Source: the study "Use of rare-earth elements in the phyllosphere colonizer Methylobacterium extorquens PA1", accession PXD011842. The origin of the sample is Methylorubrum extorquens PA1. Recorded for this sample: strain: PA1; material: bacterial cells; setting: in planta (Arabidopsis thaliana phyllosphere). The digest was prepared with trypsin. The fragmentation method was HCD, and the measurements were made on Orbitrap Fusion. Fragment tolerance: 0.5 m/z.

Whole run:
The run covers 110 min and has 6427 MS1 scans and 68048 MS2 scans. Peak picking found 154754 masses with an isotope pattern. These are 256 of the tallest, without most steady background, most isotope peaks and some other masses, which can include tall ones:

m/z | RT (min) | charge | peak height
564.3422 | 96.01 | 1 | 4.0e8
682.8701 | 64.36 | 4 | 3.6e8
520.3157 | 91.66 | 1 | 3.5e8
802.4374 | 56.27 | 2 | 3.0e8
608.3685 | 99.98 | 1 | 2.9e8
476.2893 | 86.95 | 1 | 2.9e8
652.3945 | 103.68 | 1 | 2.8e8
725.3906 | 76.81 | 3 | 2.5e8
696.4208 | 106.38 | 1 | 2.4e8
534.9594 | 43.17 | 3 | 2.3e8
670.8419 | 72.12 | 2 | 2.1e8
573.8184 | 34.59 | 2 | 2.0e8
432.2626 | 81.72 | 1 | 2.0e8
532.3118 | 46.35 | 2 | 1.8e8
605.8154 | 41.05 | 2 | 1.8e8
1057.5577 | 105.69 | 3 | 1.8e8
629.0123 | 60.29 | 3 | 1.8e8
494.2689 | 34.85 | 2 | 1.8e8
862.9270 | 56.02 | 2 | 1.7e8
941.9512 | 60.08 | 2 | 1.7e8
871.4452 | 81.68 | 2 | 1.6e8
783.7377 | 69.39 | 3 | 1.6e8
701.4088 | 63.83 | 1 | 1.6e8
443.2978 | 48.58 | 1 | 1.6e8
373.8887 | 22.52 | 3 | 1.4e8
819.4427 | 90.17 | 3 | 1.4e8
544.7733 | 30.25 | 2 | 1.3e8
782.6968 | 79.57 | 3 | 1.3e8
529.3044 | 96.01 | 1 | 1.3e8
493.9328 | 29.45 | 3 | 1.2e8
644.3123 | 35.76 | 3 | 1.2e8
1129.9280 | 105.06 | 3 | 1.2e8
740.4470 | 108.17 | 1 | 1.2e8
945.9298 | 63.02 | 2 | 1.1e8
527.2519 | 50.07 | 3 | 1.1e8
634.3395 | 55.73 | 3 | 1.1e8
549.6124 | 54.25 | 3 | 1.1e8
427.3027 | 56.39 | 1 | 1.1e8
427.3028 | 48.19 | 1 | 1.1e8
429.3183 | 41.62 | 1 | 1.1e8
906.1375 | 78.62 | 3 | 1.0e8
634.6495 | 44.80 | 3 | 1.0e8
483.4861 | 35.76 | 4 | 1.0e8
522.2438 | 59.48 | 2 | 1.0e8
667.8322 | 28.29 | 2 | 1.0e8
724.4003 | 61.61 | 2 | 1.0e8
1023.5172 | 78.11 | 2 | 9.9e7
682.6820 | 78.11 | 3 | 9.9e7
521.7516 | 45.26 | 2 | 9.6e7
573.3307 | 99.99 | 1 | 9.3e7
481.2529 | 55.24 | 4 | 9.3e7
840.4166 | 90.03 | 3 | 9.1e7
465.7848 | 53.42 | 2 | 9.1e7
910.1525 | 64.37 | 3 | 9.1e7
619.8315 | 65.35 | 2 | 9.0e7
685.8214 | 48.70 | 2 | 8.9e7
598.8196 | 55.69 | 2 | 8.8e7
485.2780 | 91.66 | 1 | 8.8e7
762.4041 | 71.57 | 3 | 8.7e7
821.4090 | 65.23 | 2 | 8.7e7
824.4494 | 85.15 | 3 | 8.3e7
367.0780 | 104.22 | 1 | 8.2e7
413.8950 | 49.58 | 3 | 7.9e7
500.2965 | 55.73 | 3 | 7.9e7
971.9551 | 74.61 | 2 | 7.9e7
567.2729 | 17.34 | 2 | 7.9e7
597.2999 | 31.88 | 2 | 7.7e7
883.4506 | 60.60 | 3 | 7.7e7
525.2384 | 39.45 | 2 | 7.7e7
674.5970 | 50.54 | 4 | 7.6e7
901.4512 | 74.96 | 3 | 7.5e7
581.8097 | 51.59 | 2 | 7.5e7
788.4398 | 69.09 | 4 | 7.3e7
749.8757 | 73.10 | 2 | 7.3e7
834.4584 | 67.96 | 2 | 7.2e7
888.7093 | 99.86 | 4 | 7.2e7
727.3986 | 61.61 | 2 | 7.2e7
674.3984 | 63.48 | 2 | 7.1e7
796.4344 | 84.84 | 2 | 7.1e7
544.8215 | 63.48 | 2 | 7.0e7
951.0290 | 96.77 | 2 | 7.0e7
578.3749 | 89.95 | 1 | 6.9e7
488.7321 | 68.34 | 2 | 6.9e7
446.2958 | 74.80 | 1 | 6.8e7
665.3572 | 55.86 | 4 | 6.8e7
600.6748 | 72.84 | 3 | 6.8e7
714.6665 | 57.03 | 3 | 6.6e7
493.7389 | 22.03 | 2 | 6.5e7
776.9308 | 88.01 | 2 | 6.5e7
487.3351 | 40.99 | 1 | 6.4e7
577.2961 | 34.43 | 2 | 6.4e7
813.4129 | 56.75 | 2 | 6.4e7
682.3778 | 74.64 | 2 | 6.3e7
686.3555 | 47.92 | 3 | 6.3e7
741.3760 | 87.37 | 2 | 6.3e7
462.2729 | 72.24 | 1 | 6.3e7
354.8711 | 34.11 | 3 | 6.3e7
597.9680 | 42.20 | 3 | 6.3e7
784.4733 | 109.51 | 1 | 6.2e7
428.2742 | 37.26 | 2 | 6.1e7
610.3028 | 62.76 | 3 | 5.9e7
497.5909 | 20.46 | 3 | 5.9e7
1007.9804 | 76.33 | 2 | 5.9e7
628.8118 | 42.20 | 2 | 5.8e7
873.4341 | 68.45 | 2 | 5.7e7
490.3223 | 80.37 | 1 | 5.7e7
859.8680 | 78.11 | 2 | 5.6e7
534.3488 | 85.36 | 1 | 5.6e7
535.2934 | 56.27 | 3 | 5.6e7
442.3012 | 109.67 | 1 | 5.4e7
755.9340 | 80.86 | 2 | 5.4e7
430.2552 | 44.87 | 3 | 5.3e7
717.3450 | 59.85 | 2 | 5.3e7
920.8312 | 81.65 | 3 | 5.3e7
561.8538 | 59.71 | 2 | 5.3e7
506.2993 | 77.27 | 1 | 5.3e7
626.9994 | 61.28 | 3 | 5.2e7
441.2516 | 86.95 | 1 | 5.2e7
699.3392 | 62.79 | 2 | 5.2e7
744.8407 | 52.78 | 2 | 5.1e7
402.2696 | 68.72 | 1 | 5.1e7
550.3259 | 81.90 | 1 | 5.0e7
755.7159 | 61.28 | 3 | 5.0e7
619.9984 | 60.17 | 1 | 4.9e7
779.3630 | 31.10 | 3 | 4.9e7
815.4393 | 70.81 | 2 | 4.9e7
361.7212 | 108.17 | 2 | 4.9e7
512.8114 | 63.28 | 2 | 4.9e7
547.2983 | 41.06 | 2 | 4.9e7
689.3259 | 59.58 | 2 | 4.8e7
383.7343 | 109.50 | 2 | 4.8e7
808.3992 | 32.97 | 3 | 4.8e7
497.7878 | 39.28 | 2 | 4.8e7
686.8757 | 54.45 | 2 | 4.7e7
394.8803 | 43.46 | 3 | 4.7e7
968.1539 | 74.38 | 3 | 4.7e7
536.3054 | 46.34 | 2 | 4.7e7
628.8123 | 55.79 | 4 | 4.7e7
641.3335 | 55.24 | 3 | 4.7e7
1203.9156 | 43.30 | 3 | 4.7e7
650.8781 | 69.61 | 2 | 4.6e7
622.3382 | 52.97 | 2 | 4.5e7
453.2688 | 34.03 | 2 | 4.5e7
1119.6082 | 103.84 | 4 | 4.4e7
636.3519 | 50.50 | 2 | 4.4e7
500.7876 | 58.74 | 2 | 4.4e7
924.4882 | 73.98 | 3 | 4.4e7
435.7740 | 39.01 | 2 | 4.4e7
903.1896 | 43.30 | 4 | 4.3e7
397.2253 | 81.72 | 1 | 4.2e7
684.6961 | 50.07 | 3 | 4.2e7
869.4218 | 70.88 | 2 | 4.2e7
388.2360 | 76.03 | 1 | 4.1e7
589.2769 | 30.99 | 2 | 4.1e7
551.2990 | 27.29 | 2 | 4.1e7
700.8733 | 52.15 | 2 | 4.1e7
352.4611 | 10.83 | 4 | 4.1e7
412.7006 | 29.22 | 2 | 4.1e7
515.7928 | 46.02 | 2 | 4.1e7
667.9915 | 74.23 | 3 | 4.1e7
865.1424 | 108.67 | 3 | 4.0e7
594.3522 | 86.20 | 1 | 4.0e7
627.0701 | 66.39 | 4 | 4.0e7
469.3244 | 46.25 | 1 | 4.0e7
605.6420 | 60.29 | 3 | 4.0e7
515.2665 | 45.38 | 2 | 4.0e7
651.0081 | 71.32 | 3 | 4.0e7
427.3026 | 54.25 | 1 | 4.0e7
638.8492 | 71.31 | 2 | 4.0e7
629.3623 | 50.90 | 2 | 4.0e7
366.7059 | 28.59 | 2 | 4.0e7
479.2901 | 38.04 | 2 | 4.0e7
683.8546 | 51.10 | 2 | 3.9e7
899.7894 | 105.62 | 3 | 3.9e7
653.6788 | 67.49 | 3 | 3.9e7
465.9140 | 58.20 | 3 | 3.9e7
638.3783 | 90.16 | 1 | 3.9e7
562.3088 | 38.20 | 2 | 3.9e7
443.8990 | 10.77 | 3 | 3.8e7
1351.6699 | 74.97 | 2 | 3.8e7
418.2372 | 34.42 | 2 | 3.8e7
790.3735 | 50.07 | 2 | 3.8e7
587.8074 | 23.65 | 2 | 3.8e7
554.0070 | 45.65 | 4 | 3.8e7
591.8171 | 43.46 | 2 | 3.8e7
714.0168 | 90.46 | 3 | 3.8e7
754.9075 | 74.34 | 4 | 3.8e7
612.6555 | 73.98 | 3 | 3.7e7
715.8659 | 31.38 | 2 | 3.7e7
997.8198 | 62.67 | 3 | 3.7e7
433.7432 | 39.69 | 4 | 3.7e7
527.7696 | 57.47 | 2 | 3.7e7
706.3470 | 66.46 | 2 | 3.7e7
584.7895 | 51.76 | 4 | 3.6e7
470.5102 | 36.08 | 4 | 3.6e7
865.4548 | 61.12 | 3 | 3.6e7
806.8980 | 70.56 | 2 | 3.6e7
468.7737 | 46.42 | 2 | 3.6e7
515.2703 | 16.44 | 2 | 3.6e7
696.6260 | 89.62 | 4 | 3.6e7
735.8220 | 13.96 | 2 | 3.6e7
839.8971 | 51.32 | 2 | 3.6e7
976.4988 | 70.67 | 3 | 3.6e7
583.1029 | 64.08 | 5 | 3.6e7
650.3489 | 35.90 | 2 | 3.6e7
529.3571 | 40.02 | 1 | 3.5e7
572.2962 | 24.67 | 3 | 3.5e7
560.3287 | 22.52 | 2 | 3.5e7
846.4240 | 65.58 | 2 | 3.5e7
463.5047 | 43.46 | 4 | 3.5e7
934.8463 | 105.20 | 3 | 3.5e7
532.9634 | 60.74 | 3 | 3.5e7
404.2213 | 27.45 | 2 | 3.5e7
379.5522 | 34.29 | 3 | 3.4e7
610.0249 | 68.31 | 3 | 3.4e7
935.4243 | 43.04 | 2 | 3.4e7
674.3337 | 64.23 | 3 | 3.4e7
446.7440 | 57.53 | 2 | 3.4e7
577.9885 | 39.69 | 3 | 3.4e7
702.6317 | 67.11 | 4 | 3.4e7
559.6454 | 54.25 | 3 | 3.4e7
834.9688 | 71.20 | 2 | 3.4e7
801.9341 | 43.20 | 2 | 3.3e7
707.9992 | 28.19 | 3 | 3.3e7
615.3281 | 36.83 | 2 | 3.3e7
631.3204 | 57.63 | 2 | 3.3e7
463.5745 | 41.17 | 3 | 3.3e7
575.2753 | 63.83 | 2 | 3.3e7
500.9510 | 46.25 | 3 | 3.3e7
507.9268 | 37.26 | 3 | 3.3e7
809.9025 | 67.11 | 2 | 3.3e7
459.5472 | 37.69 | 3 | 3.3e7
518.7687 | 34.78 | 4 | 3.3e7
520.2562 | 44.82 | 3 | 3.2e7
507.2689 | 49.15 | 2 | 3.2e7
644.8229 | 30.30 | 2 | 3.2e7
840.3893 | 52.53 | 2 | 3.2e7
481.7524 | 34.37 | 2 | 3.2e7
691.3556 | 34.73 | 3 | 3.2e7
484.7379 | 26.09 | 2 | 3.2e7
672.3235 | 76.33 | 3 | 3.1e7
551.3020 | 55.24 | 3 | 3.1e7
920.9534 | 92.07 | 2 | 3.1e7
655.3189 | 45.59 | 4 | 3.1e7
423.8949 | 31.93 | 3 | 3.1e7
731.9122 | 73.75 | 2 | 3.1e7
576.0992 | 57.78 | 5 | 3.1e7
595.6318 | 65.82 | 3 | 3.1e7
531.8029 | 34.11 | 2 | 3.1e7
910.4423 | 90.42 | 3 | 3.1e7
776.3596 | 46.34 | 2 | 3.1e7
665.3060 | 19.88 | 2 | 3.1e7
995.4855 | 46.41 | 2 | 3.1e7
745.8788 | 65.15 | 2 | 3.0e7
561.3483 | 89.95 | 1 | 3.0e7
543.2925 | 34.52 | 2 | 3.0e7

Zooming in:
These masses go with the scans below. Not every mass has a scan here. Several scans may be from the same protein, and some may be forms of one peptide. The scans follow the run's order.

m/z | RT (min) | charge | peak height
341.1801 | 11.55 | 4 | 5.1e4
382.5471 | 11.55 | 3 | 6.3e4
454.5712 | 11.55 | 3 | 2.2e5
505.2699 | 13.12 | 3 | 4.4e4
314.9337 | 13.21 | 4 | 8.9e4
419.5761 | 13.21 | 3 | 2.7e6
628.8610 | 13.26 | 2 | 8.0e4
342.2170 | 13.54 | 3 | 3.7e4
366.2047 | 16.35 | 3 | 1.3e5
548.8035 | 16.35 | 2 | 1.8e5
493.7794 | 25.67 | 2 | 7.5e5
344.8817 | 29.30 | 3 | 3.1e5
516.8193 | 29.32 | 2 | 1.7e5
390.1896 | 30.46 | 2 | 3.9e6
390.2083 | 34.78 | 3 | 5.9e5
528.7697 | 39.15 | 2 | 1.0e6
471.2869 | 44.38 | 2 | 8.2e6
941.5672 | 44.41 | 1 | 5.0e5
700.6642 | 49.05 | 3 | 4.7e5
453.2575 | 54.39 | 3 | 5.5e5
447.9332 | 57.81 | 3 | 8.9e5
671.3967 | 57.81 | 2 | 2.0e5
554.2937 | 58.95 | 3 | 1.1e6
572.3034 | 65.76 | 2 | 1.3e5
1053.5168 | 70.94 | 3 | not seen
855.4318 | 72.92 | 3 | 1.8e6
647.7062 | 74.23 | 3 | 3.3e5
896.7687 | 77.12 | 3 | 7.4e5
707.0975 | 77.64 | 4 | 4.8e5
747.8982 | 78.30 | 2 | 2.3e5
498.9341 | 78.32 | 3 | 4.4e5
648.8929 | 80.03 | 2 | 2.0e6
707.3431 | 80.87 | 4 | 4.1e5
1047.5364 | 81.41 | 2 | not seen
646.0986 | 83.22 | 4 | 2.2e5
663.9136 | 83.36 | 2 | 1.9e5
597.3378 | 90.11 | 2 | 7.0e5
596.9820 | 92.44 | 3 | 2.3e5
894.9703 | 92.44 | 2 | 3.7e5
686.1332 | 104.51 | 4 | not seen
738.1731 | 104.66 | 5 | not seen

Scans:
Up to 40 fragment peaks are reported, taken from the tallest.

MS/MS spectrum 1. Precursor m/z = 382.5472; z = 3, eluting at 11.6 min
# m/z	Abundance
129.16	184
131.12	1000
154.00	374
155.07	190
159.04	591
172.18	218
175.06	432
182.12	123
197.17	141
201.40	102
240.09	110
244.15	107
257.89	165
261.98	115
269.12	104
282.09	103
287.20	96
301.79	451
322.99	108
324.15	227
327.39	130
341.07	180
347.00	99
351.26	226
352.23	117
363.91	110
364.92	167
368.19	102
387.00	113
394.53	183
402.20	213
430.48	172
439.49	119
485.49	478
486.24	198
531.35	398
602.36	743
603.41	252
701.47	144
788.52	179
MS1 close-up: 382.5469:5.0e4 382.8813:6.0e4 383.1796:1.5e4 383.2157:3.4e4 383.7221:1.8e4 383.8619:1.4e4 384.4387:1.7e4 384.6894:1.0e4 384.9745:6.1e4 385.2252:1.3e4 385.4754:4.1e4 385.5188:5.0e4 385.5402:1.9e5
Peaks accounted for: y(1) = 175.06, y(3) = 402.20, y(4) = 531.35, y(5) = 602.36, y(5) 2+ = 301.79, y(6) = 701.47, y(6) 2+ = 351.26, y(7) = 788.52, y(8) 2+ = 430.48, b(2) = 159.04, b(3)-H2O = 269.12, b(8)-H2O 2+ = 363.91, a(2) = 131.12, b(3) or y(8) 3+ = 287.20, y(5) isotope = 603.41
Rank 1: SAQASVAEVKR (0.99)

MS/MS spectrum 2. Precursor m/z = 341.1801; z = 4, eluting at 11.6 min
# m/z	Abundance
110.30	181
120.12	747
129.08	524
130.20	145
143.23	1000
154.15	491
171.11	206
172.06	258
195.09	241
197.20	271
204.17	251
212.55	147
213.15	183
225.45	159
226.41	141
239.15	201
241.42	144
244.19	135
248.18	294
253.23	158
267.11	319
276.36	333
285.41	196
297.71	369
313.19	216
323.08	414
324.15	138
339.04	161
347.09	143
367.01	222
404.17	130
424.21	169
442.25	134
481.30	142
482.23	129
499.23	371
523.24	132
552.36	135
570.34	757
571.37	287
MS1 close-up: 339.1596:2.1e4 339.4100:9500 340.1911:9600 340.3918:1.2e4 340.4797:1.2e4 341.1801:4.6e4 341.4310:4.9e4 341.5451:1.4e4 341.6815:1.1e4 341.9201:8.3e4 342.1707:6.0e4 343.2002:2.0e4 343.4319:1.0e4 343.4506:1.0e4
Peaks accounted for: y(2) = 204.17, y(4) = 442.25, y(5) = 499.23, y(6) = 570.34, b(2) = 276.36, b(4) = 523.24, y(1)-H2O = 129.08, y(3)-H2O = 323.08, y(5)-H2O = 481.30, a(2) = 248.18, imm H = 110.30, imm F = 120.12, y(6) isotope = 571.37
Rank 1: FKSC[+57.0215]VAVAGTHGK (0.99)

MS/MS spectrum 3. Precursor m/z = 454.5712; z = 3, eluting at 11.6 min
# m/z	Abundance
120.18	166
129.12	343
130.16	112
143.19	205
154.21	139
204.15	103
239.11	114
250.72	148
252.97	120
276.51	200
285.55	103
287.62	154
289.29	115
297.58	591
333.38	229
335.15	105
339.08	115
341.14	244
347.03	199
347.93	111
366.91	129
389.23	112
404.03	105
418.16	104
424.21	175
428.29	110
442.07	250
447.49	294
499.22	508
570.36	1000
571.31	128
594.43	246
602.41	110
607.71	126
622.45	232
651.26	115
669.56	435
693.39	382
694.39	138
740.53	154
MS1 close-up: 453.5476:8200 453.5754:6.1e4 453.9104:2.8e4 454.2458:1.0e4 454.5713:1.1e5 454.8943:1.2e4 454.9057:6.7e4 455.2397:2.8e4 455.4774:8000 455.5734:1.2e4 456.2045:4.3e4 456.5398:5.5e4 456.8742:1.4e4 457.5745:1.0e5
Same neutral mass as scan 2, at another charge and at about the same time. The peaks in common include scan 2's y(2), y(5) and y(6).
Peaks accounted for: y(2) = 204.15, y(3) = 341.14, y(5) = 499.22, y(6) = 570.36, y(7) = 669.56, y(8) = 740.53, b(5) = 622.45, b(6) = 693.39, y(1)-H2O = 129.12, y(7) 2+ or a(3) = 335.15, imm F = 120.18, y(6) isotope = 571.31, b(6) isotope = 694.39
Rank 1: FKSC[+57.0215]VAVAGTHGK (0.99)

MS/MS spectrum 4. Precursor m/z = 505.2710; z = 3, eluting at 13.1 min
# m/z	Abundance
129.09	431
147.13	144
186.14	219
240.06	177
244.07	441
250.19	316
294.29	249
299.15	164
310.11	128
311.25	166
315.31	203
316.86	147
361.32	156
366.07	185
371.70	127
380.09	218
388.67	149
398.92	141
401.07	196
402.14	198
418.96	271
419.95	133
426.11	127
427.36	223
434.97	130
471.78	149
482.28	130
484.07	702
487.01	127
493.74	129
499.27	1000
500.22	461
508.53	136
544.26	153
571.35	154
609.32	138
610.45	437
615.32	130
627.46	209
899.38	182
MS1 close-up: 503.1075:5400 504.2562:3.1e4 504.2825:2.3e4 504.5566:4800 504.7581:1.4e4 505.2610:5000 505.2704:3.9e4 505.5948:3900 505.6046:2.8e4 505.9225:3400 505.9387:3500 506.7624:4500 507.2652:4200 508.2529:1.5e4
Peaks accounted for: no ion series assigned
Rank 1: no reliable match

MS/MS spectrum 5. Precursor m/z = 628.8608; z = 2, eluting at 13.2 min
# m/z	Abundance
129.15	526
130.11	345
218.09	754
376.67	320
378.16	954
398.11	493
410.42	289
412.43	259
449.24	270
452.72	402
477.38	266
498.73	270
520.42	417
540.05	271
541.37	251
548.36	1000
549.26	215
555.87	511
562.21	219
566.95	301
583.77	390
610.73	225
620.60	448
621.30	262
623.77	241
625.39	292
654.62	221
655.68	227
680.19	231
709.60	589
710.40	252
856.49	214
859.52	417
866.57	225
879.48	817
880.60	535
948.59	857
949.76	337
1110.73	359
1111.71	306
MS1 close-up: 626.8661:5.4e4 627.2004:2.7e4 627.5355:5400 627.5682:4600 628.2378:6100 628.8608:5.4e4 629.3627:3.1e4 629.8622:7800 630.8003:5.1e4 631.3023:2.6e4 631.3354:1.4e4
Peaks accounted for: y(2) = 218.09, y(3) = 378.16, y(5) = 548.36, y(8) = 859.52, b(3) = 398.11, b(6) = 709.60, b(8) = 879.48, b(9) 2+ = 520.42, b(10) = 1110.73, b(10) 2+ = 555.87, y(1)-H2O = 129.15, y(4) or b(4)-H2O = 477.38, y(5) isotope = 549.26, b(6) isotope = 710.40, b(8) isotope = 880.60, b(10) isotope = 1111.71
Rank 1: LKRPVDAVC[+57.0215]AK (0.99)

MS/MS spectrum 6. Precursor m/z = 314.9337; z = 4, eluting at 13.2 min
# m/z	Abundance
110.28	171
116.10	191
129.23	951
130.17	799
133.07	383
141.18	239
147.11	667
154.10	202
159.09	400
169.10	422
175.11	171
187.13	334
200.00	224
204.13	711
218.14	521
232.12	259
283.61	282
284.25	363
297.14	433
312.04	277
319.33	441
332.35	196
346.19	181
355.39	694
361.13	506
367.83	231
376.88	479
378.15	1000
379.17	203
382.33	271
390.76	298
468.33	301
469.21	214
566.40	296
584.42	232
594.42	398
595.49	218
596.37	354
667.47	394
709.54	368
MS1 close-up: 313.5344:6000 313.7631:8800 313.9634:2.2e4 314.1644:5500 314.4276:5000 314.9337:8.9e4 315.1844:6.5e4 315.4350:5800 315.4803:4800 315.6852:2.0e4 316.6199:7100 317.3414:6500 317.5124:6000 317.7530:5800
Same neutral mass as scan 5, at another charge and at about the same time. Shared peaks include that scan's b(6), y(2) and y(3).
Peaks accounted for: y(1) = 147.11, y(2) = 218.14, y(3) = 378.15, y(6) 2+ = 332.35, b(5) = 594.42, b(6) = 709.54, b(6) 2+ = 355.39, b(7) 2+ = 390.76, b(6)-H2O 2+ = 346.19, y(3) isotope = 379.17
Rank 1: LKRPVDAVC[+57.0215]AK (0.99)

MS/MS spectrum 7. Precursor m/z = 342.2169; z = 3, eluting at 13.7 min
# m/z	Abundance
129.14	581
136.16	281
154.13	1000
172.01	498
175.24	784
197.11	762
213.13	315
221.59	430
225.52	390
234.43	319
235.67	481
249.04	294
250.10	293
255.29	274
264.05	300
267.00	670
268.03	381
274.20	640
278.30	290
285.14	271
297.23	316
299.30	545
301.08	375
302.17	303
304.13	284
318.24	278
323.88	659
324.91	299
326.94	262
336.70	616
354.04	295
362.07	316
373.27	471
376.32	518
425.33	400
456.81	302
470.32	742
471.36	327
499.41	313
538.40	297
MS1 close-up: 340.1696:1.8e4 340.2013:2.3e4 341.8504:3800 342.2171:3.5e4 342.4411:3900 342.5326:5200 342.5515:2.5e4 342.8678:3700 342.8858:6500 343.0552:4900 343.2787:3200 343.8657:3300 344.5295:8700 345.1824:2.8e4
Peaks accounted for: y(1) = 175.24, y(2) = 274.20, y(3) = 373.27, y(4) = 470.32, y(4) 2+ = 235.67, b(4) 2+ = 278.30, b(5) 2+ = 326.94, b(6) 2+ = 376.32
Rank 1: ERRLPVVR (0.95)

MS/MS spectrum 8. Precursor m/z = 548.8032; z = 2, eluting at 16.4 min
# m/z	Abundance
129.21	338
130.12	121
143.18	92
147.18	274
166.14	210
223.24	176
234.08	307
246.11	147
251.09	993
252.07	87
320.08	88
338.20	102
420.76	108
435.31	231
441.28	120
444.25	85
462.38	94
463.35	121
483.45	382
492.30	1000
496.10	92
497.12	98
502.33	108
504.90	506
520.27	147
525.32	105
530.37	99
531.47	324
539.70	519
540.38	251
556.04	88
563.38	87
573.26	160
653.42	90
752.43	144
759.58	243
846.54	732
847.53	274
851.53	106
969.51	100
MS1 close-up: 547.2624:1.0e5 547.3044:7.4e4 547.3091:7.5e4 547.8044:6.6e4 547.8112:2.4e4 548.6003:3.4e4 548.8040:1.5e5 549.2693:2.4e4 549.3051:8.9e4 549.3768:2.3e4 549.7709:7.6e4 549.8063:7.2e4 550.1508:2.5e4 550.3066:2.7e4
Peaks accounted for: y(1) = 147.18, y(2) = 246.11, y(4) = 444.25, y(5) = 573.26, y(7) = 759.58, y(8) = 846.54, y(9) 2+ = 492.30, b(2) = 251.09, b(3) = 338.20, b(6) = 653.42, b(7) = 752.43, b(8) = 851.53, y(1)-H2O = 129.21, y(9)-H2O 2+ = 483.45, b(3)-H2O = 320.08, a(2) = 223.24, precursor-H2O 2+ = 539.70, y(8) isotope = 847.53
Rank 1: LHSGEEVVVK (0.99)

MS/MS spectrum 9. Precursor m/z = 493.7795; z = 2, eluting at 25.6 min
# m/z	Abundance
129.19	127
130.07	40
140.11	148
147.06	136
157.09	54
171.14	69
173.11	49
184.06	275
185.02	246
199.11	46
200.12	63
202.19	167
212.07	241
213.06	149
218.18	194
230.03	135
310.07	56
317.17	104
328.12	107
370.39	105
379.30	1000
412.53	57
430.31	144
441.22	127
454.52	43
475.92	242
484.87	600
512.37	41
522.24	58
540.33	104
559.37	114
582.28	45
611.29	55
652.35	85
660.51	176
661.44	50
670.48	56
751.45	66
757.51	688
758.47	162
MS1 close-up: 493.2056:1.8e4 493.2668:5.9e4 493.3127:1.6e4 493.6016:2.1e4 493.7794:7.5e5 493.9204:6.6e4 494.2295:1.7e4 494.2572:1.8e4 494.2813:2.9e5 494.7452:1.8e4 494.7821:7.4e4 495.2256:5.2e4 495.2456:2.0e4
Peaks accounted for: y(1) = 147.06, y(2) = 218.18, y(3) = 317.17, y(4) = 430.31, y(5) = 559.37, y(6) = 660.51, y(7) = 757.51, y(7) 2+ = 379.30, b(2) = 230.03, b(6) = 670.48, y(1)-H2O = 129.19, y(2)-H2O = 200.12, y(7)-H2O 2+ = 370.39, b(2)-H2O = 212.07, b(3)-NH3 = 310.07, b(5)-NH3 = 540.33, b(6)-H2O = 652.35, b(7)-H2O = 751.45, a(2) = 202.19, precursor-H2O 2+ = 484.87, y(6) isotope = 661.44, y(7) isotope = 758.47
Rank 1: QTPTEIVAK (0.99)

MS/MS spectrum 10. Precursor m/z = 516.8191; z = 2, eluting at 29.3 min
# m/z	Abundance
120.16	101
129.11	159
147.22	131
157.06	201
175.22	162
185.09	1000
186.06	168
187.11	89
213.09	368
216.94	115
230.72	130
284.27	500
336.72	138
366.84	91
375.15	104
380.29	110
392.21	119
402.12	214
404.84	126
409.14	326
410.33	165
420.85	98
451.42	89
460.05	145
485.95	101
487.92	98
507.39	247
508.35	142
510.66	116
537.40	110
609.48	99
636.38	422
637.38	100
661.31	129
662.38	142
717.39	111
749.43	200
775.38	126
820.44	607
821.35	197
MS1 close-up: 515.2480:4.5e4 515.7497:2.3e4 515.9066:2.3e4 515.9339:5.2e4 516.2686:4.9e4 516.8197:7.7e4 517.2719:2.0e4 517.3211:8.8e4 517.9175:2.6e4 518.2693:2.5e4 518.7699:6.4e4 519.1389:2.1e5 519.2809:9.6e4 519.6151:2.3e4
Peaks accounted for: y(1) = 175.22, y(3) = 409.14, y(4) = 537.40, y(5) = 636.38, y(6) = 749.43, y(7) = 820.44, b(2) = 213.09, b(3) = 284.27, y(1)-H2O = 157.06, y(3)-NH3 = 392.21, a(2) = 185.09, y(5) isotope = 637.38, y(7) isotope = 821.35
Rank 1: VIAIVQPHR (0.99)

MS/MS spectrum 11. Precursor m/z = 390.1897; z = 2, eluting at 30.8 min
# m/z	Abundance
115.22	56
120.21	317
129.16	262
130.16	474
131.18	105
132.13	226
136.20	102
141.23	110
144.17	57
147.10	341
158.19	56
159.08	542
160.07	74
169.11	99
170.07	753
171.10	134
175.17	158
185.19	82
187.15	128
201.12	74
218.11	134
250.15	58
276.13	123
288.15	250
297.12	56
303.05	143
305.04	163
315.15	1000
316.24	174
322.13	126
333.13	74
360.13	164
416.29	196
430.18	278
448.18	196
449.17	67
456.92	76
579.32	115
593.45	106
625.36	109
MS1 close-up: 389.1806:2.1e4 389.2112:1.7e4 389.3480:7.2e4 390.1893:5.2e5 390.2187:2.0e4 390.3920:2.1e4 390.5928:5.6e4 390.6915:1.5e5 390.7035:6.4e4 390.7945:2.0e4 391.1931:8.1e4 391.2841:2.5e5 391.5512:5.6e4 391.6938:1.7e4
Peaks accounted for: no ion series assigned
Rank 1: not identified

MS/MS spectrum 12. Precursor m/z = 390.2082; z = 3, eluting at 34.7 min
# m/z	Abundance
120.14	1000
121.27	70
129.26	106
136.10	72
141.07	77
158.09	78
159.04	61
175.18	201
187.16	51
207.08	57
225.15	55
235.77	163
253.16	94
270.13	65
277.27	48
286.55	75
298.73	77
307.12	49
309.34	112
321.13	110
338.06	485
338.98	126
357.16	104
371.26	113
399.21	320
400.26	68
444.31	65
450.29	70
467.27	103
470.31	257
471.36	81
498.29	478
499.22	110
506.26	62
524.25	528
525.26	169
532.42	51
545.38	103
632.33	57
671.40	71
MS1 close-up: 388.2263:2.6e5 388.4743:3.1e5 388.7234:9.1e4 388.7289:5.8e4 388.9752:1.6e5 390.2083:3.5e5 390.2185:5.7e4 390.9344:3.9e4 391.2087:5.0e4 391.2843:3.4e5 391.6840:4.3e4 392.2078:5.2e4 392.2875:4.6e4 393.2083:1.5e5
Peaks accounted for: y(1) = 175.18, y(2) = 338.06, y(3) = 467.27, y(4) = 524.25, y(5) = 671.40, b(2) = 270.13, b(3) = 399.21, b(4) = 498.29, y(1)-NH3 = 158.09, y(2)-NH3 = 321.13, y(4)-H2O = 506.26, b(2)-NH3 = 253.16, a(3) = 371.26, imm F = 120.14, imm Y = 136.10, b(3) isotope = 400.26, b(4) isotope = 499.22, y(4) isotope = 525.26
Rank 1: LREVFGEYR (0.99)

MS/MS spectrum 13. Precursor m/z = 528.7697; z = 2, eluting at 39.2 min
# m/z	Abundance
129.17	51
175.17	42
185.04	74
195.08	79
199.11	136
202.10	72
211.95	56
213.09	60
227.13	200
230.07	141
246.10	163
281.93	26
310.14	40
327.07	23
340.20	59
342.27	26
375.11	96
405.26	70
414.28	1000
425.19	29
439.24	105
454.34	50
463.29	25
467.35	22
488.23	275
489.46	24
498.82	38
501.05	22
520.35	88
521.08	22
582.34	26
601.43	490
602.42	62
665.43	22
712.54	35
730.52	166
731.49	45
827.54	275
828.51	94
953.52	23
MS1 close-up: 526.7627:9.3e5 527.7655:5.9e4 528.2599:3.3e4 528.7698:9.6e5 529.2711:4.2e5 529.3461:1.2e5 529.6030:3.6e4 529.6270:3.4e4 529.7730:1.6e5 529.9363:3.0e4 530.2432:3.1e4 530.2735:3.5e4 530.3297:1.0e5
Peaks accounted for: y(1) = 175.17, y(2) = 246.10, y(3) = 375.11, y(4) = 488.23, y(5) = 601.43, y(6) = 730.52, y(7) = 827.54, y(7) 2+ = 414.28, b(2) = 230.07, b(3) = 327.07, y(6)-H2O = 712.54, b(2)-H2O = 211.95, b(2)-NH3 = 213.09, b(3)-NH3 = 310.14, b(4)-NH3 = 439.24, b(6)-NH3 = 665.43, a(2) = 202.10, y(5) isotope = 602.42, y(6) isotope = 731.49, y(7) isotope = 828.51
Rank 1: DNPELIEAR (0.99)

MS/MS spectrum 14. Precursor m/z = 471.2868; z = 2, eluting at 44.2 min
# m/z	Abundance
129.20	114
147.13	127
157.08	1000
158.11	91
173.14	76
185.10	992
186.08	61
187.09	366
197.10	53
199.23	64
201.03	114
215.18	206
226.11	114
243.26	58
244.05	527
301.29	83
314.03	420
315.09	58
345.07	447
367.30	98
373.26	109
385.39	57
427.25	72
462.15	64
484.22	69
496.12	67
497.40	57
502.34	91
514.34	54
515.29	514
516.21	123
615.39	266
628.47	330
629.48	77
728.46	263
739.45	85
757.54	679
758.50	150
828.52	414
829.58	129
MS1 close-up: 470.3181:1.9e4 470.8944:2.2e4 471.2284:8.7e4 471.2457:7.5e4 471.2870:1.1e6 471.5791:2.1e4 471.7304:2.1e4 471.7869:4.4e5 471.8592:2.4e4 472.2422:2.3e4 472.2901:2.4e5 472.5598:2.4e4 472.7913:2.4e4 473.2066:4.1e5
Peaks accounted for: y(1) = 147.13, y(2) = 244.05, y(3) = 345.07, y(5) = 515.29, y(6) = 628.47, y(7) = 757.54, y(8) = 828.52, b(2) = 185.10, b(3) = 314.03, b(4) = 427.25, b(5) = 484.22, y(1)-H2O = 129.20, y(2)-H2O = 226.11, y(5)-H2O = 497.40, y(7)-H2O = 739.45, a(2) = 157.08, y(5) isotope = 516.21, y(6) isotope = 629.48, y(7) isotope = 758.50, y(8) isotope = 829.58
Rank 1: LAELGITPK (0.99)

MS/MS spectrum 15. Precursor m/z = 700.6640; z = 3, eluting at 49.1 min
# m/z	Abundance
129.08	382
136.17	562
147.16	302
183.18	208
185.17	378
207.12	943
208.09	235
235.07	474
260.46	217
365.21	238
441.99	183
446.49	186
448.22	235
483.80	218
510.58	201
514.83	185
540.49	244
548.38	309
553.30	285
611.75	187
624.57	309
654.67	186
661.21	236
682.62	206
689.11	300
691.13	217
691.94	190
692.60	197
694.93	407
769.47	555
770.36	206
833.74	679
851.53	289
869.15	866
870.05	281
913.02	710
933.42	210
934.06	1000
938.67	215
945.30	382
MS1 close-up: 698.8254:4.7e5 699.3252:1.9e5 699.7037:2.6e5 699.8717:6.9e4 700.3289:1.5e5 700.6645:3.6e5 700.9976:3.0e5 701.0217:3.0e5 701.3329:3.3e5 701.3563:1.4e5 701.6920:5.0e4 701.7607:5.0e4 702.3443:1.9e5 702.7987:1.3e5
Peaks accounted for: no ion series assigned
Rank 1: not identified

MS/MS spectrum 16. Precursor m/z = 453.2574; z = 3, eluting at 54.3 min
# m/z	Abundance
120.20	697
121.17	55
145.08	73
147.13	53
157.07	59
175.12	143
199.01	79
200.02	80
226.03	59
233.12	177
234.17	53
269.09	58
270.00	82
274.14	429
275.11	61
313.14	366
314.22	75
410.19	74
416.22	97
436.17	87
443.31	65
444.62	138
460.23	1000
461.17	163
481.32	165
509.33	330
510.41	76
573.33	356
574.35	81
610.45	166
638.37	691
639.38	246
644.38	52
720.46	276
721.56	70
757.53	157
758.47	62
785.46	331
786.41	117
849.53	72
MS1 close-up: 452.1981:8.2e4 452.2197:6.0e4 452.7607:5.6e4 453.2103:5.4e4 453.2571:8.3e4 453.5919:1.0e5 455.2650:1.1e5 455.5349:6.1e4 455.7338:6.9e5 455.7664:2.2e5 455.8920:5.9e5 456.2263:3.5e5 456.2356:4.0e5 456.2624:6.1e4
Peaks accounted for: y(1) = 175.12, y(2) = 274.14, y(4) = 460.23, y(5) = 573.33, y(6) = 720.46, y(7) = 849.53, b(3) = 313.14, b(4) = 410.19, b(5) = 509.33, b(6) = 638.37, b(7) = 785.46, y(4)-NH3 = 443.31, y(7)-H2O 2+ = 416.22, a(5) = 481.32, imm F = 120.20, y(4) isotope = 461.17, b(5) isotope = 510.41, y(5) isotope = 574.35, b(6) isotope = 639.38, y(6) isotope = 721.56, b(7) isotope = 786.41
Rank 1: RVGPVEFLGEVR (0.99)

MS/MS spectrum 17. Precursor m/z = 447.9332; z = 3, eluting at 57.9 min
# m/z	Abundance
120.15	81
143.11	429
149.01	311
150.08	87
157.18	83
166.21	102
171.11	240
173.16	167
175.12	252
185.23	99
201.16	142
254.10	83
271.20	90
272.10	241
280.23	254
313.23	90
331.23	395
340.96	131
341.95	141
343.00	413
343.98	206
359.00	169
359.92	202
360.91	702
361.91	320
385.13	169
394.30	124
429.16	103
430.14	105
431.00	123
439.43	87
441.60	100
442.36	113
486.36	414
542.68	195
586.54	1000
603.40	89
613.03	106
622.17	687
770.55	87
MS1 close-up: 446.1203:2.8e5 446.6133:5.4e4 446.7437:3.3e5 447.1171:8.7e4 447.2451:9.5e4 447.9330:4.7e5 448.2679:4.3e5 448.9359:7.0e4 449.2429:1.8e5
Peaks accounted for: y(1) = 175.12, y(2) = 331.23, y(2) 2+ = 166.21, y(4) 2+ = 280.23, y(6) 2+ = 394.30, y(8) 2+ = 486.36, y(10) 2+ = 586.54, y(11) 2+ = 622.17, b(2) = 171.11, y(2)-H2O = 313.23, y(3)-NH3 = 429.16, a(2) = 143.11
Rank 1: VASLALIDIDRR (0.99)

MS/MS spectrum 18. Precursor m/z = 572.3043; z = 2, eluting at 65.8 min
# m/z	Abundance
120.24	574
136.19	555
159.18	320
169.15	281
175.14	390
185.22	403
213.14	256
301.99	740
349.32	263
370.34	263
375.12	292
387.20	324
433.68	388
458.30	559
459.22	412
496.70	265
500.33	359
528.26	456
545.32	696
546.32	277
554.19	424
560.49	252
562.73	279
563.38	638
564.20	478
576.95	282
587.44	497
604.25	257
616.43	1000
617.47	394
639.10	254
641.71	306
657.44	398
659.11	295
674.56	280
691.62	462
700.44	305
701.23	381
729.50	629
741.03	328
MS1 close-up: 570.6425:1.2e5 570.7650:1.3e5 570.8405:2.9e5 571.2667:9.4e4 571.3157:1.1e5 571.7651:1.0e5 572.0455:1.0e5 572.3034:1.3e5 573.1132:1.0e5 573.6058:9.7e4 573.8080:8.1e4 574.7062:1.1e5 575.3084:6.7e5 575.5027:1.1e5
Peaks accounted for: y(1) = 175.14, y(3) = 375.12, y(5) = 545.32, y(6) = 616.43, y(7) = 729.50, b(3) = 301.99, b(5) = 528.26, b(2)-H2O = 169.15, a(2) = 159.18, precursor-H2O 2+ = 563.38, y(5) isotope = 546.32, y(6) isotope = 617.47
Rank 1: ADDLLAGLAER (0.99)

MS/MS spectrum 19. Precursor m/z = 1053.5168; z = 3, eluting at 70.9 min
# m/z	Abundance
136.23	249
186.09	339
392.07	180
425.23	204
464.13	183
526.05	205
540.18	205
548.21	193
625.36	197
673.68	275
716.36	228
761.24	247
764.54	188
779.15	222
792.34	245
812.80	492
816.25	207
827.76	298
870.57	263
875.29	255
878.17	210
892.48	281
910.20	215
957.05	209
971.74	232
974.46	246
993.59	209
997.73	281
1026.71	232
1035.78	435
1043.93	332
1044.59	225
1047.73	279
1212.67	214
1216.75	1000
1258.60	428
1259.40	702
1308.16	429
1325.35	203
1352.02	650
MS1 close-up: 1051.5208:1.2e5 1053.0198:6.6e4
Peaks accounted for: y(7) = 716.36, y(19) 2+ = 1035.78, y(23) 2+ = 1258.60, y(24) 2+ = 1308.16, y(25) 2+ = 1352.02, b(2) = 186.09, y(19)-H2O 2+ = 1026.71, b(7)-H2O = 625.36, y(10) 2+ or y(15) 3+ = 548.21, precursor-H2O 3+ = 1047.73, imm Y = 136.23
Rank 1: GQTGLSVAFDLPTQTGYDPDHELARGEVGK (0.60) / another sequence or form (0.40)

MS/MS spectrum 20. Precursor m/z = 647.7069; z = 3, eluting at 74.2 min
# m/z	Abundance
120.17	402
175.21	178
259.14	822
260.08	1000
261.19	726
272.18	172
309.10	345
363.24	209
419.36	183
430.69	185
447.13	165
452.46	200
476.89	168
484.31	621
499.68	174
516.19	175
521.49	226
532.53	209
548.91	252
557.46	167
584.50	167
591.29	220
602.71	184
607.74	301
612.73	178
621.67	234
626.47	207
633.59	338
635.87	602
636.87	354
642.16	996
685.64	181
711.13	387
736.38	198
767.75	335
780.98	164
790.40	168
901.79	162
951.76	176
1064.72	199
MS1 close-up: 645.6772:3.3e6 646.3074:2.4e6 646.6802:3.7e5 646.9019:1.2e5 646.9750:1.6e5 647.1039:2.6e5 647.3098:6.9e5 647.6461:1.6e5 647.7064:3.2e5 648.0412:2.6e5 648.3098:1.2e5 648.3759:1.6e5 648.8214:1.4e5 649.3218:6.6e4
Peaks accounted for: y(1) = 175.21, y(4) = 484.31, y(9) = 951.76, y(10) = 1064.72, y(14) 2+ = 711.13, y(15) 2+ = 767.75, b(3) = 309.10, b(5) = 521.49, y(7)-NH3 = 790.40, precursor-H2O 3+ = 642.16
Rank 1: [+43.0058]-GAHVIGLSVLSGSHVPLVR (0.25) / another sequence or form (0.75)

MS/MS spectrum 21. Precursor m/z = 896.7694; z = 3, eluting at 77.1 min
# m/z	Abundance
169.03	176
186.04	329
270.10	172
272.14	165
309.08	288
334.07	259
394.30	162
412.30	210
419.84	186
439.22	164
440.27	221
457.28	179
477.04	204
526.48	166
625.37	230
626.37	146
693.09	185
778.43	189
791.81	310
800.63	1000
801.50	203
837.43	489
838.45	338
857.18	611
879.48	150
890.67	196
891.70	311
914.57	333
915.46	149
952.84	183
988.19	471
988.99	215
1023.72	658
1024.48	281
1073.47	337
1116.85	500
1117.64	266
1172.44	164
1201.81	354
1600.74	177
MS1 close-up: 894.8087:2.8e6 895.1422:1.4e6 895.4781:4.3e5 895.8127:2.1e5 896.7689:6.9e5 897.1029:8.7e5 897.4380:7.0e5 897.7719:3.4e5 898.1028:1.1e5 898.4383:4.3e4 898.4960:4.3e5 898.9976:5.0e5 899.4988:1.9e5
Peaks accounted for: y(5) = 625.37, y(7) = 837.43, y(8) 2+ = 477.04, y(10) = 1172.44, y(14) 2+ = 800.63, y(15) 2+ = 857.18, y(16) 2+ = 914.57, y(17) 2+ = 988.19, y(18) 2+ = 1023.72, y(19) 2+ = 1073.47, y(20) 2+ = 1116.85, y(22) 2+ = 1201.81, b(2) = 186.04, b(5) = 457.28, b(2)-NH3 = 169.03, b(3)-NH3 = 270.10, b(5)-H2O = 439.22, b(5)-NH3 = 440.27, b(16)-H2O 2+ = 778.43, y(7) isotope = 838.45
Rank 1: GQTGLSVAFDLPTQTGYDPDHELAR (0.99)

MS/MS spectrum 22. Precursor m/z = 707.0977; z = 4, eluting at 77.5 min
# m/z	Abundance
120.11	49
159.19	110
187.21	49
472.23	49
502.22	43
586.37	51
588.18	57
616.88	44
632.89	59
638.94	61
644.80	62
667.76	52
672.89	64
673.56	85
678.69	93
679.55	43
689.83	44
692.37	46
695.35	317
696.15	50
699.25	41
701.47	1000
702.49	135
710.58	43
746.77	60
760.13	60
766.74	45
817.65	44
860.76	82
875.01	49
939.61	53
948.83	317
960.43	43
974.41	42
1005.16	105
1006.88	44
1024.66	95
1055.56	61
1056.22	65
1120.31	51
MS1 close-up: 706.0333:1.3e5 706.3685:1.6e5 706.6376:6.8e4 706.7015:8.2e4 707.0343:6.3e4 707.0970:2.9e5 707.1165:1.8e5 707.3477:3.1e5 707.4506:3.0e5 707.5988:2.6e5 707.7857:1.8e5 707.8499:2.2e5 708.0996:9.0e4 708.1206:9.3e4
Peaks accounted for: y(5) = 586.37, y(9) = 1024.66, y(12) 2+ = 678.69, y(13) 2+ = 760.13, y(15) 2+ = 875.01, y(16) 2+ = 948.83, y(16) 3+ = 632.89, y(17) 2+ = 1005.16, b(5) = 588.18, y(16)-H2O 2+ = 939.61, imm F = 120.11
Rank 1: TGEWNGATIFDDYGHHPVEIQAVLR (0.99)

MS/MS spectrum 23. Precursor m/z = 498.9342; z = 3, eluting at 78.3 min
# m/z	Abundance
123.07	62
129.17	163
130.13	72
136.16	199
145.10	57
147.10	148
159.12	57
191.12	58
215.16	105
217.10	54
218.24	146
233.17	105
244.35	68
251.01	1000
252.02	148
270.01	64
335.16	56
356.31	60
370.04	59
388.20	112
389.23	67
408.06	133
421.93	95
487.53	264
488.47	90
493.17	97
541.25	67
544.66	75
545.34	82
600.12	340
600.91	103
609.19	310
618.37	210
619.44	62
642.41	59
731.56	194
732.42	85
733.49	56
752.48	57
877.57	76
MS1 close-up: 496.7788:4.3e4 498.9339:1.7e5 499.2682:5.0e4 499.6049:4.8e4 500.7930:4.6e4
Peaks accounted for: y(1) = 147.10, y(2) = 218.24, y(4) = 388.20, y(5) = 487.53, y(5) 2+ = 244.35, y(6) = 618.37, y(7) = 731.56, y(10) 2+ = 544.66, y(11) 2+ = 609.19, b(3) = 408.06, b(7) = 877.57, y(1)-H2O = 129.17, y(11)-H2O 2+ = 600.12, b(9)-H2O 2+ = 545.34, a(2) = 251.01, precursor-H2O 3+ = 493.17, imm Y = 136.16, y(5) isotope = 488.47, y(6) isotope = 619.44, y(7) isotope = 732.42
Rank 1: DYELDKIMVGLAK (0.99)

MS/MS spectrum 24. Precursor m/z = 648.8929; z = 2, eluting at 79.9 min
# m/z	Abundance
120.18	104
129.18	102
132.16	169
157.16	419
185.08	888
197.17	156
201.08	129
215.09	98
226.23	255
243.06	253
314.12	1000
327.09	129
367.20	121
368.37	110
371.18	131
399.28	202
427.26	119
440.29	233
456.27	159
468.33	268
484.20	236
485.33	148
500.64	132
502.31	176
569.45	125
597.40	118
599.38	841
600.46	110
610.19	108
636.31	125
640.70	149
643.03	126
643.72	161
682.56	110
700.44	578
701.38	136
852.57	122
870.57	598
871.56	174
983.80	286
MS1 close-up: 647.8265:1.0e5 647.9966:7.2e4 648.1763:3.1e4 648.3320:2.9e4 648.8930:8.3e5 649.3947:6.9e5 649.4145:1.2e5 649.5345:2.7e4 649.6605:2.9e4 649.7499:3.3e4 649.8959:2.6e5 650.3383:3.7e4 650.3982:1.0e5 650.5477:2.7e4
Against scan 14, the neutral mass is about 355.21 Da heavier. Shared peaks include scan 14's b(2), b(3), b(4) and b(5). Moved by the same mass: scan 14's y(1) to 502.31 (y(4) here), y(2) to 599.38 (y(5) here), y(3) to 700.44 (y(6) here), y(5) to 870.57 (y(8) here), y(6) to 983.80 (y(9) here).
Peaks accounted for: y(1) = 132.16, y(4) = 502.31, y(5) = 599.38, y(6) = 700.44, y(8) = 870.57, y(9) = 983.80, b(2) = 185.08, b(3) = 314.12, b(4) = 427.26, b(5) = 484.20, b(6) = 597.40, y(2)-H2O = 243.06, y(8)-H2O = 852.57, a(2) = 157.16, a(4) = 399.28, a(5) = 456.27, precursor-NH3 2+ = 640.70, y(5) isotope = 600.46, y(6) isotope = 701.38, y(8) isotope = 871.56
Rank 1: LAELGITPKLEL (0.99)

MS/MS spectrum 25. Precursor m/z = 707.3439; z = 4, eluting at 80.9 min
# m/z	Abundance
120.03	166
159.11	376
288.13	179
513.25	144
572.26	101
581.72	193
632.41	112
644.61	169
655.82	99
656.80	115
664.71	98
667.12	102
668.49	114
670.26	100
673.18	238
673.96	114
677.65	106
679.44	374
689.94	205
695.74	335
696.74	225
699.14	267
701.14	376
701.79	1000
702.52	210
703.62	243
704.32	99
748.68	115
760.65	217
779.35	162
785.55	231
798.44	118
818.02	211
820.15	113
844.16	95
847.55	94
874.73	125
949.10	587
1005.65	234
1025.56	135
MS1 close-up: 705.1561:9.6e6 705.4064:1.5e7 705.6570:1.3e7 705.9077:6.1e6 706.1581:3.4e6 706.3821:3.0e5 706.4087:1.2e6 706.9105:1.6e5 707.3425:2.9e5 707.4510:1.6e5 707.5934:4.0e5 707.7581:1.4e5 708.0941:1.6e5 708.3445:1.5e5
Peaks accounted for: y(9) = 1025.56, y(9) 2+ = 513.25, y(10) 2+ = 581.72, y(13) 2+ = 760.65, y(14) 2+ = 818.02, y(16) 2+ = 949.10, y(17) 2+ = 1005.65, y(2) or b(3) = 288.13, imm F = 120.03
Rank 1: TGEWNGATIFDDYGHHPVEIQ[+0.9840]AVLR (0.70) / another sequence or form (0.30)

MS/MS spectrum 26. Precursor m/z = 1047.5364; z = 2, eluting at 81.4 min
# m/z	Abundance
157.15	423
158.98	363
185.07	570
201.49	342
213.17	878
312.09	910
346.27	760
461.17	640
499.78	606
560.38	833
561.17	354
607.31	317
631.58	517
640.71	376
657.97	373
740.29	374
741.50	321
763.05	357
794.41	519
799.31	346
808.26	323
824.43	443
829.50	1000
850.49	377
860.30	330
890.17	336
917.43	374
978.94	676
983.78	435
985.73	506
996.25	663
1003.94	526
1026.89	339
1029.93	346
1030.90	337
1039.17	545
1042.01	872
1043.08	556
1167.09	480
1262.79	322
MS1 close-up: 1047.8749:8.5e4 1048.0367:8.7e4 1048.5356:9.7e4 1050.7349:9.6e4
Peaks accounted for: y(4) = 346.27, y(5) = 461.17, y(6) = 560.38, y(7) = 631.58, y(8) = 794.41, b(2) = 213.17, b(3) = 312.09, y(1)-H2O = 157.15, a(2) = 185.07
Rank 1: VIVFGQDNLSNIYAVDGGGR (0.90)

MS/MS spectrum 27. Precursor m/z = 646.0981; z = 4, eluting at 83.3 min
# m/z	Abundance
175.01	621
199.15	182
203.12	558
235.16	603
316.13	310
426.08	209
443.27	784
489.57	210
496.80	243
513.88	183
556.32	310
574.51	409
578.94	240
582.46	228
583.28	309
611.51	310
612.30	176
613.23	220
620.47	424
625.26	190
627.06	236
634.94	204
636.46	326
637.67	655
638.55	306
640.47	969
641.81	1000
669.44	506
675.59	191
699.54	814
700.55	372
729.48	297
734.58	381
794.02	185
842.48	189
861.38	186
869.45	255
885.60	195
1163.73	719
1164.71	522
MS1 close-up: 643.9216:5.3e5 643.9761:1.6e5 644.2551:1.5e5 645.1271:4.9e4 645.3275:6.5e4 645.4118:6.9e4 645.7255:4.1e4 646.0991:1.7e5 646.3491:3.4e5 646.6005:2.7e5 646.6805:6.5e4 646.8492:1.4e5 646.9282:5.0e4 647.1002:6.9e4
Peaks accounted for: y(4) = 443.27, y(5) = 556.32, y(6) = 669.44, y(11) = 1163.73, y(11) 2+ = 582.46, y(13) 2+ = 699.54, y(16) 3+ = 574.51, y(19) 3+ = 675.59, y(22) 3+ = 794.02, b(2) = 203.12, b(3) = 316.13, y(1) or a(2) = 175.01, b(8) or y(16) 2+ = 861.38, y(11) isotope = 1164.71
Rank 1: MALIEGVFHADPHPGNLLILPGNR (0.90)

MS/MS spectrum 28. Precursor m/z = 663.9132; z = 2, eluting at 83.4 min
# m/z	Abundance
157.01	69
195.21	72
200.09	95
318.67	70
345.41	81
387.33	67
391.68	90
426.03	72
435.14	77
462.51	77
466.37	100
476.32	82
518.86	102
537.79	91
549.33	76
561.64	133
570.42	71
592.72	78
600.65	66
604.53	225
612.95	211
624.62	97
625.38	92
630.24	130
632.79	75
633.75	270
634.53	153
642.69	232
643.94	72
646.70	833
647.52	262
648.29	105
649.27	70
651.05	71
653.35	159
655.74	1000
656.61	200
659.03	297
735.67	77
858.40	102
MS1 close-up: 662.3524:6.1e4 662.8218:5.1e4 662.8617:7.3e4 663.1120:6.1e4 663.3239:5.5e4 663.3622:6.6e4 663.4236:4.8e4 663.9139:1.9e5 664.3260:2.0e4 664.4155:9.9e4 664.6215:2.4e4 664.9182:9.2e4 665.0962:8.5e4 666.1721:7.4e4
Peaks accounted for: y(4) = 462.51, b(4)-NH3 = 466.37, precursor-NH3 2+ = 655.74
Rank 1: QQLLVLIGAMLK (0.40) / RALALAAARLSGR picked at isotope +1 (0.20) / another sequence or form (0.40)
More than one peptide fits the precursor and some of the fragments.

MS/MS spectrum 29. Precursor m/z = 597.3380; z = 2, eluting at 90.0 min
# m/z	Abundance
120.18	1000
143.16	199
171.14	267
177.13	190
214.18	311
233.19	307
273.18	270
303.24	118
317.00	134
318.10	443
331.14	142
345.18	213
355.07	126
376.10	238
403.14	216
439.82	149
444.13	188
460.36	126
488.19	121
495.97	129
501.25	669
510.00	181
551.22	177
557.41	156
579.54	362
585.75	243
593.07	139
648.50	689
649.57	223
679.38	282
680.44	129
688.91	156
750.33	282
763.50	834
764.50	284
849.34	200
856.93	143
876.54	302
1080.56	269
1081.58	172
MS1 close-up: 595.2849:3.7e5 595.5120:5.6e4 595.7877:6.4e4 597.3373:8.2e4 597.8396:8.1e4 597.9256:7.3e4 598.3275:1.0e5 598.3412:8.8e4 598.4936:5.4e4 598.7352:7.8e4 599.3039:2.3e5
Peaks accounted for: y(3) = 331.14, y(4) = 444.13, y(5) = 501.25, y(6) = 648.50, y(7) = 763.50, y(8) = 876.54, y(10) = 1080.56, b(2) = 171.14, b(3) = 318.10, b(7) = 750.33, y(2)-H2O = 214.18, a(2) = 143.16, a(4) = 403.14, imm F = 120.18, y(6) isotope = 649.57, y(7) isotope = 764.50, y(10) isotope = 1081.58
Rank 1: IGFIDFGIVGR (0.99)

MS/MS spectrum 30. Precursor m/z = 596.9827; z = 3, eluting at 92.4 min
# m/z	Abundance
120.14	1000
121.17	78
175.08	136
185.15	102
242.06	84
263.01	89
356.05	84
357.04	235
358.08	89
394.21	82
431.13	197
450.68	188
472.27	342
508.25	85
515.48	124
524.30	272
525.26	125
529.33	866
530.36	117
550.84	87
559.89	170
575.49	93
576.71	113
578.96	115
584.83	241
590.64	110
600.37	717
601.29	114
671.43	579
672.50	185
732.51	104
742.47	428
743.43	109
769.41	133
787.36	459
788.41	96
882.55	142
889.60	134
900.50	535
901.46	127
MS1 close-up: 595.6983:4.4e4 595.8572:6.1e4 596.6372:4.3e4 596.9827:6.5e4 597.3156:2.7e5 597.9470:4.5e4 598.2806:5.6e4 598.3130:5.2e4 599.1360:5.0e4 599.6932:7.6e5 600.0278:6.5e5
Peaks accounted for: y(1) = 175.08, y(4) = 472.27, y(5) = 529.33, y(6) = 600.37, y(7) = 671.43, y(8) = 742.47, y(9) = 889.60, b(2) = 242.06, b(7) = 787.36, b(8) = 900.50, b(8) 2+ = 450.68, b(9) 2+ = 524.30, b(5)-NH3 = 508.25, b(7)-H2O = 769.41, b(9)-H2O 2+ = 515.48, imm F = 120.14, y(5) isotope = 530.36, y(6) isotope = 601.29, y(7) isotope = 672.50, y(8) isotope = 743.43, b(7) isotope = 788.41, b(8) isotope = 901.46
Rank 1: QLDPAFDLFAAAGPTVR (0.99)

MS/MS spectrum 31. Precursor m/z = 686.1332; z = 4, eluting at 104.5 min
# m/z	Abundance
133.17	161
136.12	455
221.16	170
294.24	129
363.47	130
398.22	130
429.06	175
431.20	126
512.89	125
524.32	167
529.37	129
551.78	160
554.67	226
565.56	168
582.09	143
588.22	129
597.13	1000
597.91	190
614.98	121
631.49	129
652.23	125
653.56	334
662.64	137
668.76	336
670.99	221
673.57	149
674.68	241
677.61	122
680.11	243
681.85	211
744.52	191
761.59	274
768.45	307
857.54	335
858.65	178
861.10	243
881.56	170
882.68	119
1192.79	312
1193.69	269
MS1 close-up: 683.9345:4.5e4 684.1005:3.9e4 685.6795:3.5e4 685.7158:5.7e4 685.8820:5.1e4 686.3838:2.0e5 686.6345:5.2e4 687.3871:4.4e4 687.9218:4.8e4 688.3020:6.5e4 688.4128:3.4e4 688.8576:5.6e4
Peaks accounted for: y(5) = 631.49, y(6) = 768.45, y(7) = 881.56, y(10) = 1192.79, y(10) 2+ = 597.13, y(13) 2+ = 761.59, y(16) 2+ = 861.10, b(5) = 529.37, b(8) = 744.52, b(9) = 857.54, b(4)-H2O = 398.22, y(11) 2+ or b(14) 2+ = 653.56, imm Y = 136.12, b(9) isotope = 858.65, y(7) isotope = 882.68, y(10) isotope = 1193.69
Rank 1: KAESLGTGLYGAASELPTLIHLMLVR picked at isotope +1 (0.90)

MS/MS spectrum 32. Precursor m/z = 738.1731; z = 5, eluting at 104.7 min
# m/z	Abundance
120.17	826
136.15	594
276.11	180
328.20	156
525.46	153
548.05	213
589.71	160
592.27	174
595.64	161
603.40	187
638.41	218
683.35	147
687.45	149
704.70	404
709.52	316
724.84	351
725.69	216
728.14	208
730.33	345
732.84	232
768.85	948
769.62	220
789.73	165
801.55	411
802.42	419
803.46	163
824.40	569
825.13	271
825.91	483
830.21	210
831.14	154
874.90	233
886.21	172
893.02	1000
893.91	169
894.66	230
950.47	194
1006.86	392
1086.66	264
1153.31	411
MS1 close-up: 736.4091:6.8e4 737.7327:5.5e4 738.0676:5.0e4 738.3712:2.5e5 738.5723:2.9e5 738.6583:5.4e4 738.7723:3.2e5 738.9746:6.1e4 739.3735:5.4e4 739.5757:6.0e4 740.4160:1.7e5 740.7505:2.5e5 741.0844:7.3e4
Peaks accounted for: y(9) 2+ = 548.05, y(15) 3+ = 595.64, y(16) 2+ = 950.47, y(17) 2+ = 1006.86, y(18) 2+ = 1086.66, y(18) 3+ = 724.84, y(19) 3+ = 768.85, y(20) 3+ = 801.55, b(5) = 603.40, b(6)-NH3 = 683.35, b(15)-H2O 2+ = 886.21, y(21) 3+ or y(6) = 825.13, imm F = 120.17, imm Y = 136.15
Rank 1: FIDNIPFYGFAVMC[+57.0215]IDHPIVQDLVGHIEDRR (0.90)

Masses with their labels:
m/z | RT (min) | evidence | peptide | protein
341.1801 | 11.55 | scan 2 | FKSC[+57.0215]VAVAGTHGK | murC
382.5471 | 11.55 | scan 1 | SAQASVAEVKR | Methylmalonyl-CoA mutase, large subunit (B7KYZ8)
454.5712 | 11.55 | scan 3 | FKSC[+57.0215]VAVAGTHGK | murC
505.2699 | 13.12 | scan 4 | unknown | -
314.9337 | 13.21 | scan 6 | LKRPVDAVC[+57.0215]AK | Uncharacterized protein (A0A2N9AZ19)
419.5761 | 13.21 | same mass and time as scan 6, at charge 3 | LKRPVDAVC[+57.0215]AK | Uncharacterized protein (A0A2N9AZ19)
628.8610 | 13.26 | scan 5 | LKRPVDAVC[+57.0215]AK | Uncharacterized protein (A0A2N9AZ19)
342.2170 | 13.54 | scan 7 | ERRLPVVR | murC
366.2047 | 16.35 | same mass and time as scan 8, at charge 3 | LHSGEEVVVK | Putative ubiquinone biosynthesis protein (A0A2N9AVB1)
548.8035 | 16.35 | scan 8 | LHSGEEVVVK | Putative ubiquinone biosynthesis protein (A0A2N9AVB1)
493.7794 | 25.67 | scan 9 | QTPTEIVAK | Methylmalonyl-CoA mutase, large subunit (B7KYZ8)
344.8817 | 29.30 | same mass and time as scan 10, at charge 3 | VIAIVQPHR | murC
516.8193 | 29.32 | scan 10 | VIAIVQPHR | murC
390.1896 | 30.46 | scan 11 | unknown | -
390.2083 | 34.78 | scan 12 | LREVFGEYR | Methylmalonyl-CoA mutase, large subunit (B7KYZ8)
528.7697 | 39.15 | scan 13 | DNPELIEAR | murC
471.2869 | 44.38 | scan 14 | LAELGITPK | Uncharacterized protein (A0A2N9AZ19)
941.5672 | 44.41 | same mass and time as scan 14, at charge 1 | LAELGITPK | Uncharacterized protein (A0A2N9AZ19)
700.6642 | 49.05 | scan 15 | unknown | -
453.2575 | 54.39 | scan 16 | RVGPVEFLGEVR | secE
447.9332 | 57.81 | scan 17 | VASLALIDIDRR | Class I SAM-dependent methyltransferase (A0AAX3WL78)
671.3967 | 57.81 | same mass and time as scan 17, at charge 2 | VASLALIDIDRR | Class I SAM-dependent methyltransferase (A0AAX3WL78)
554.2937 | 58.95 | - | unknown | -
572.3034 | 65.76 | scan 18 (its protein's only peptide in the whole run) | ADDLLAGLAER | Adenylate/guanylate cyclase domain-containing protein (A0A1S1P100) (rests on one peptide)
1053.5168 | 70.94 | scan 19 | GQTGLSVAFDLPTQTGYDPDHELARGEVGK (uncertain) | Methylmalonyl-CoA mutase, large subunit (B7KYZ8), if the peptide is right
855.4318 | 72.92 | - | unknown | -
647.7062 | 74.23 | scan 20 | [+43.0058]-GAHVIGLSVLSGSHVPLVR (only a guess) | Methylmalonyl-CoA mutase, large subunit (B7KYZ8), if the peptide is right
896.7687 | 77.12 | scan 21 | GQTGLSVAFDLPTQTGYDPDHELAR | Methylmalonyl-CoA mutase, large subunit (B7KYZ8)
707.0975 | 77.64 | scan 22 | TGEWNGATIFDDYGHHPVEIQAVLR | murC
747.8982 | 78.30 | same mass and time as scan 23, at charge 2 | DYELDKIMVGLAK | Methylmalonyl-CoA mutase, large subunit (B7KYZ8)
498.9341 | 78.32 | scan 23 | DYELDKIMVGLAK | Methylmalonyl-CoA mutase, large subunit (B7KYZ8)
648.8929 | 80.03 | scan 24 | LAELGITPKLEL | Uncharacterized protein (A0A2N9AZ19)
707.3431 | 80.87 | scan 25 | TGEWNGATIFDDYGHHPVEIQ[+0.9840]AVLR (uncertain) | murC, if the peptide is right
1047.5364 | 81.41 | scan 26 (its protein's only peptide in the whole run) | VIVFGQDNLSNIYAVDGGGR | Polysaccharide export protein (A0AAX3WK22) (rests on one peptide)
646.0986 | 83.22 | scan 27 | MALIEGVFHADPHPGNLLILPGNR | Putative ubiquinone biosynthesis protein (A0A2N9AVB1)
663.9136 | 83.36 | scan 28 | QQLLVLIGAMLK (only a guess) | Putative ubiquinone biosynthesis protein (A0A2N9AVB1), if the peptide is right
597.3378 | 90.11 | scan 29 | IGFIDFGIVGR | Putative ubiquinone biosynthesis protein (A0A2N9AVB1)
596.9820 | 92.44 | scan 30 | QLDPAFDLFAAAGPTVR | Putative ubiquinone biosynthesis protein (A0A2N9AVB1)
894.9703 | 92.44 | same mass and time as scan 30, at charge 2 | QLDPAFDLFAAAGPTVR | Putative ubiquinone biosynthesis protein (A0A2N9AVB1)
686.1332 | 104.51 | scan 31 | KAESLGTGLYGAASELPTLIHLMLVR picked at isotope +1 | Putative ubiquinone biosynthesis protein (A0A2N9AVB1)
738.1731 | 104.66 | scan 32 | FIDNIPFYGFAVMC[+57.0215]IDHPIVQDLVGHIEDRR | murC

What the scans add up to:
- Scans 1, 9, 12, 21 and 23: 5 peptides of Methylmalonyl-CoA mutase, large subunit (Mchl_0334, B7KYZ8, Methylorubrum extorquens). These scans cover residues 2-12, 41-65, 490-498, 568-576 and 642-654 of its 688 residues. Scans 19 and 20 may belong here too.
- Scans 2, 3, 7, 10, 13, 22 and 32: 6 peptides of UDP-N-acetylmuramate--L-alanine ligase (murC, A9VWV4, Methylorubrum extorquens). These scans cover residues 79-95, 106-118, 204-234, 325-349 and 359-367 of its 468 residues. Scan 25 may belong here too.
- Scans 5, 6, 14 and 24: 3 peptides of Uncharacterized protein (KEC54_02110, A0A2N9AZ19, Methylorubrum extorquens). These scans cover residues 32-54 of its 54 residues.
- Scans 8, 27, 29, 30 and 31: 5 peptides of Putative ubiquinone biosynthesis protein (TK0001_4667, A0A2N9AVB1, Methylorubrum extorquens). These scans cover residues 158-167, 292-326, 424-440 and 455-480 of its 556 residues. Scan 28 may belong here too.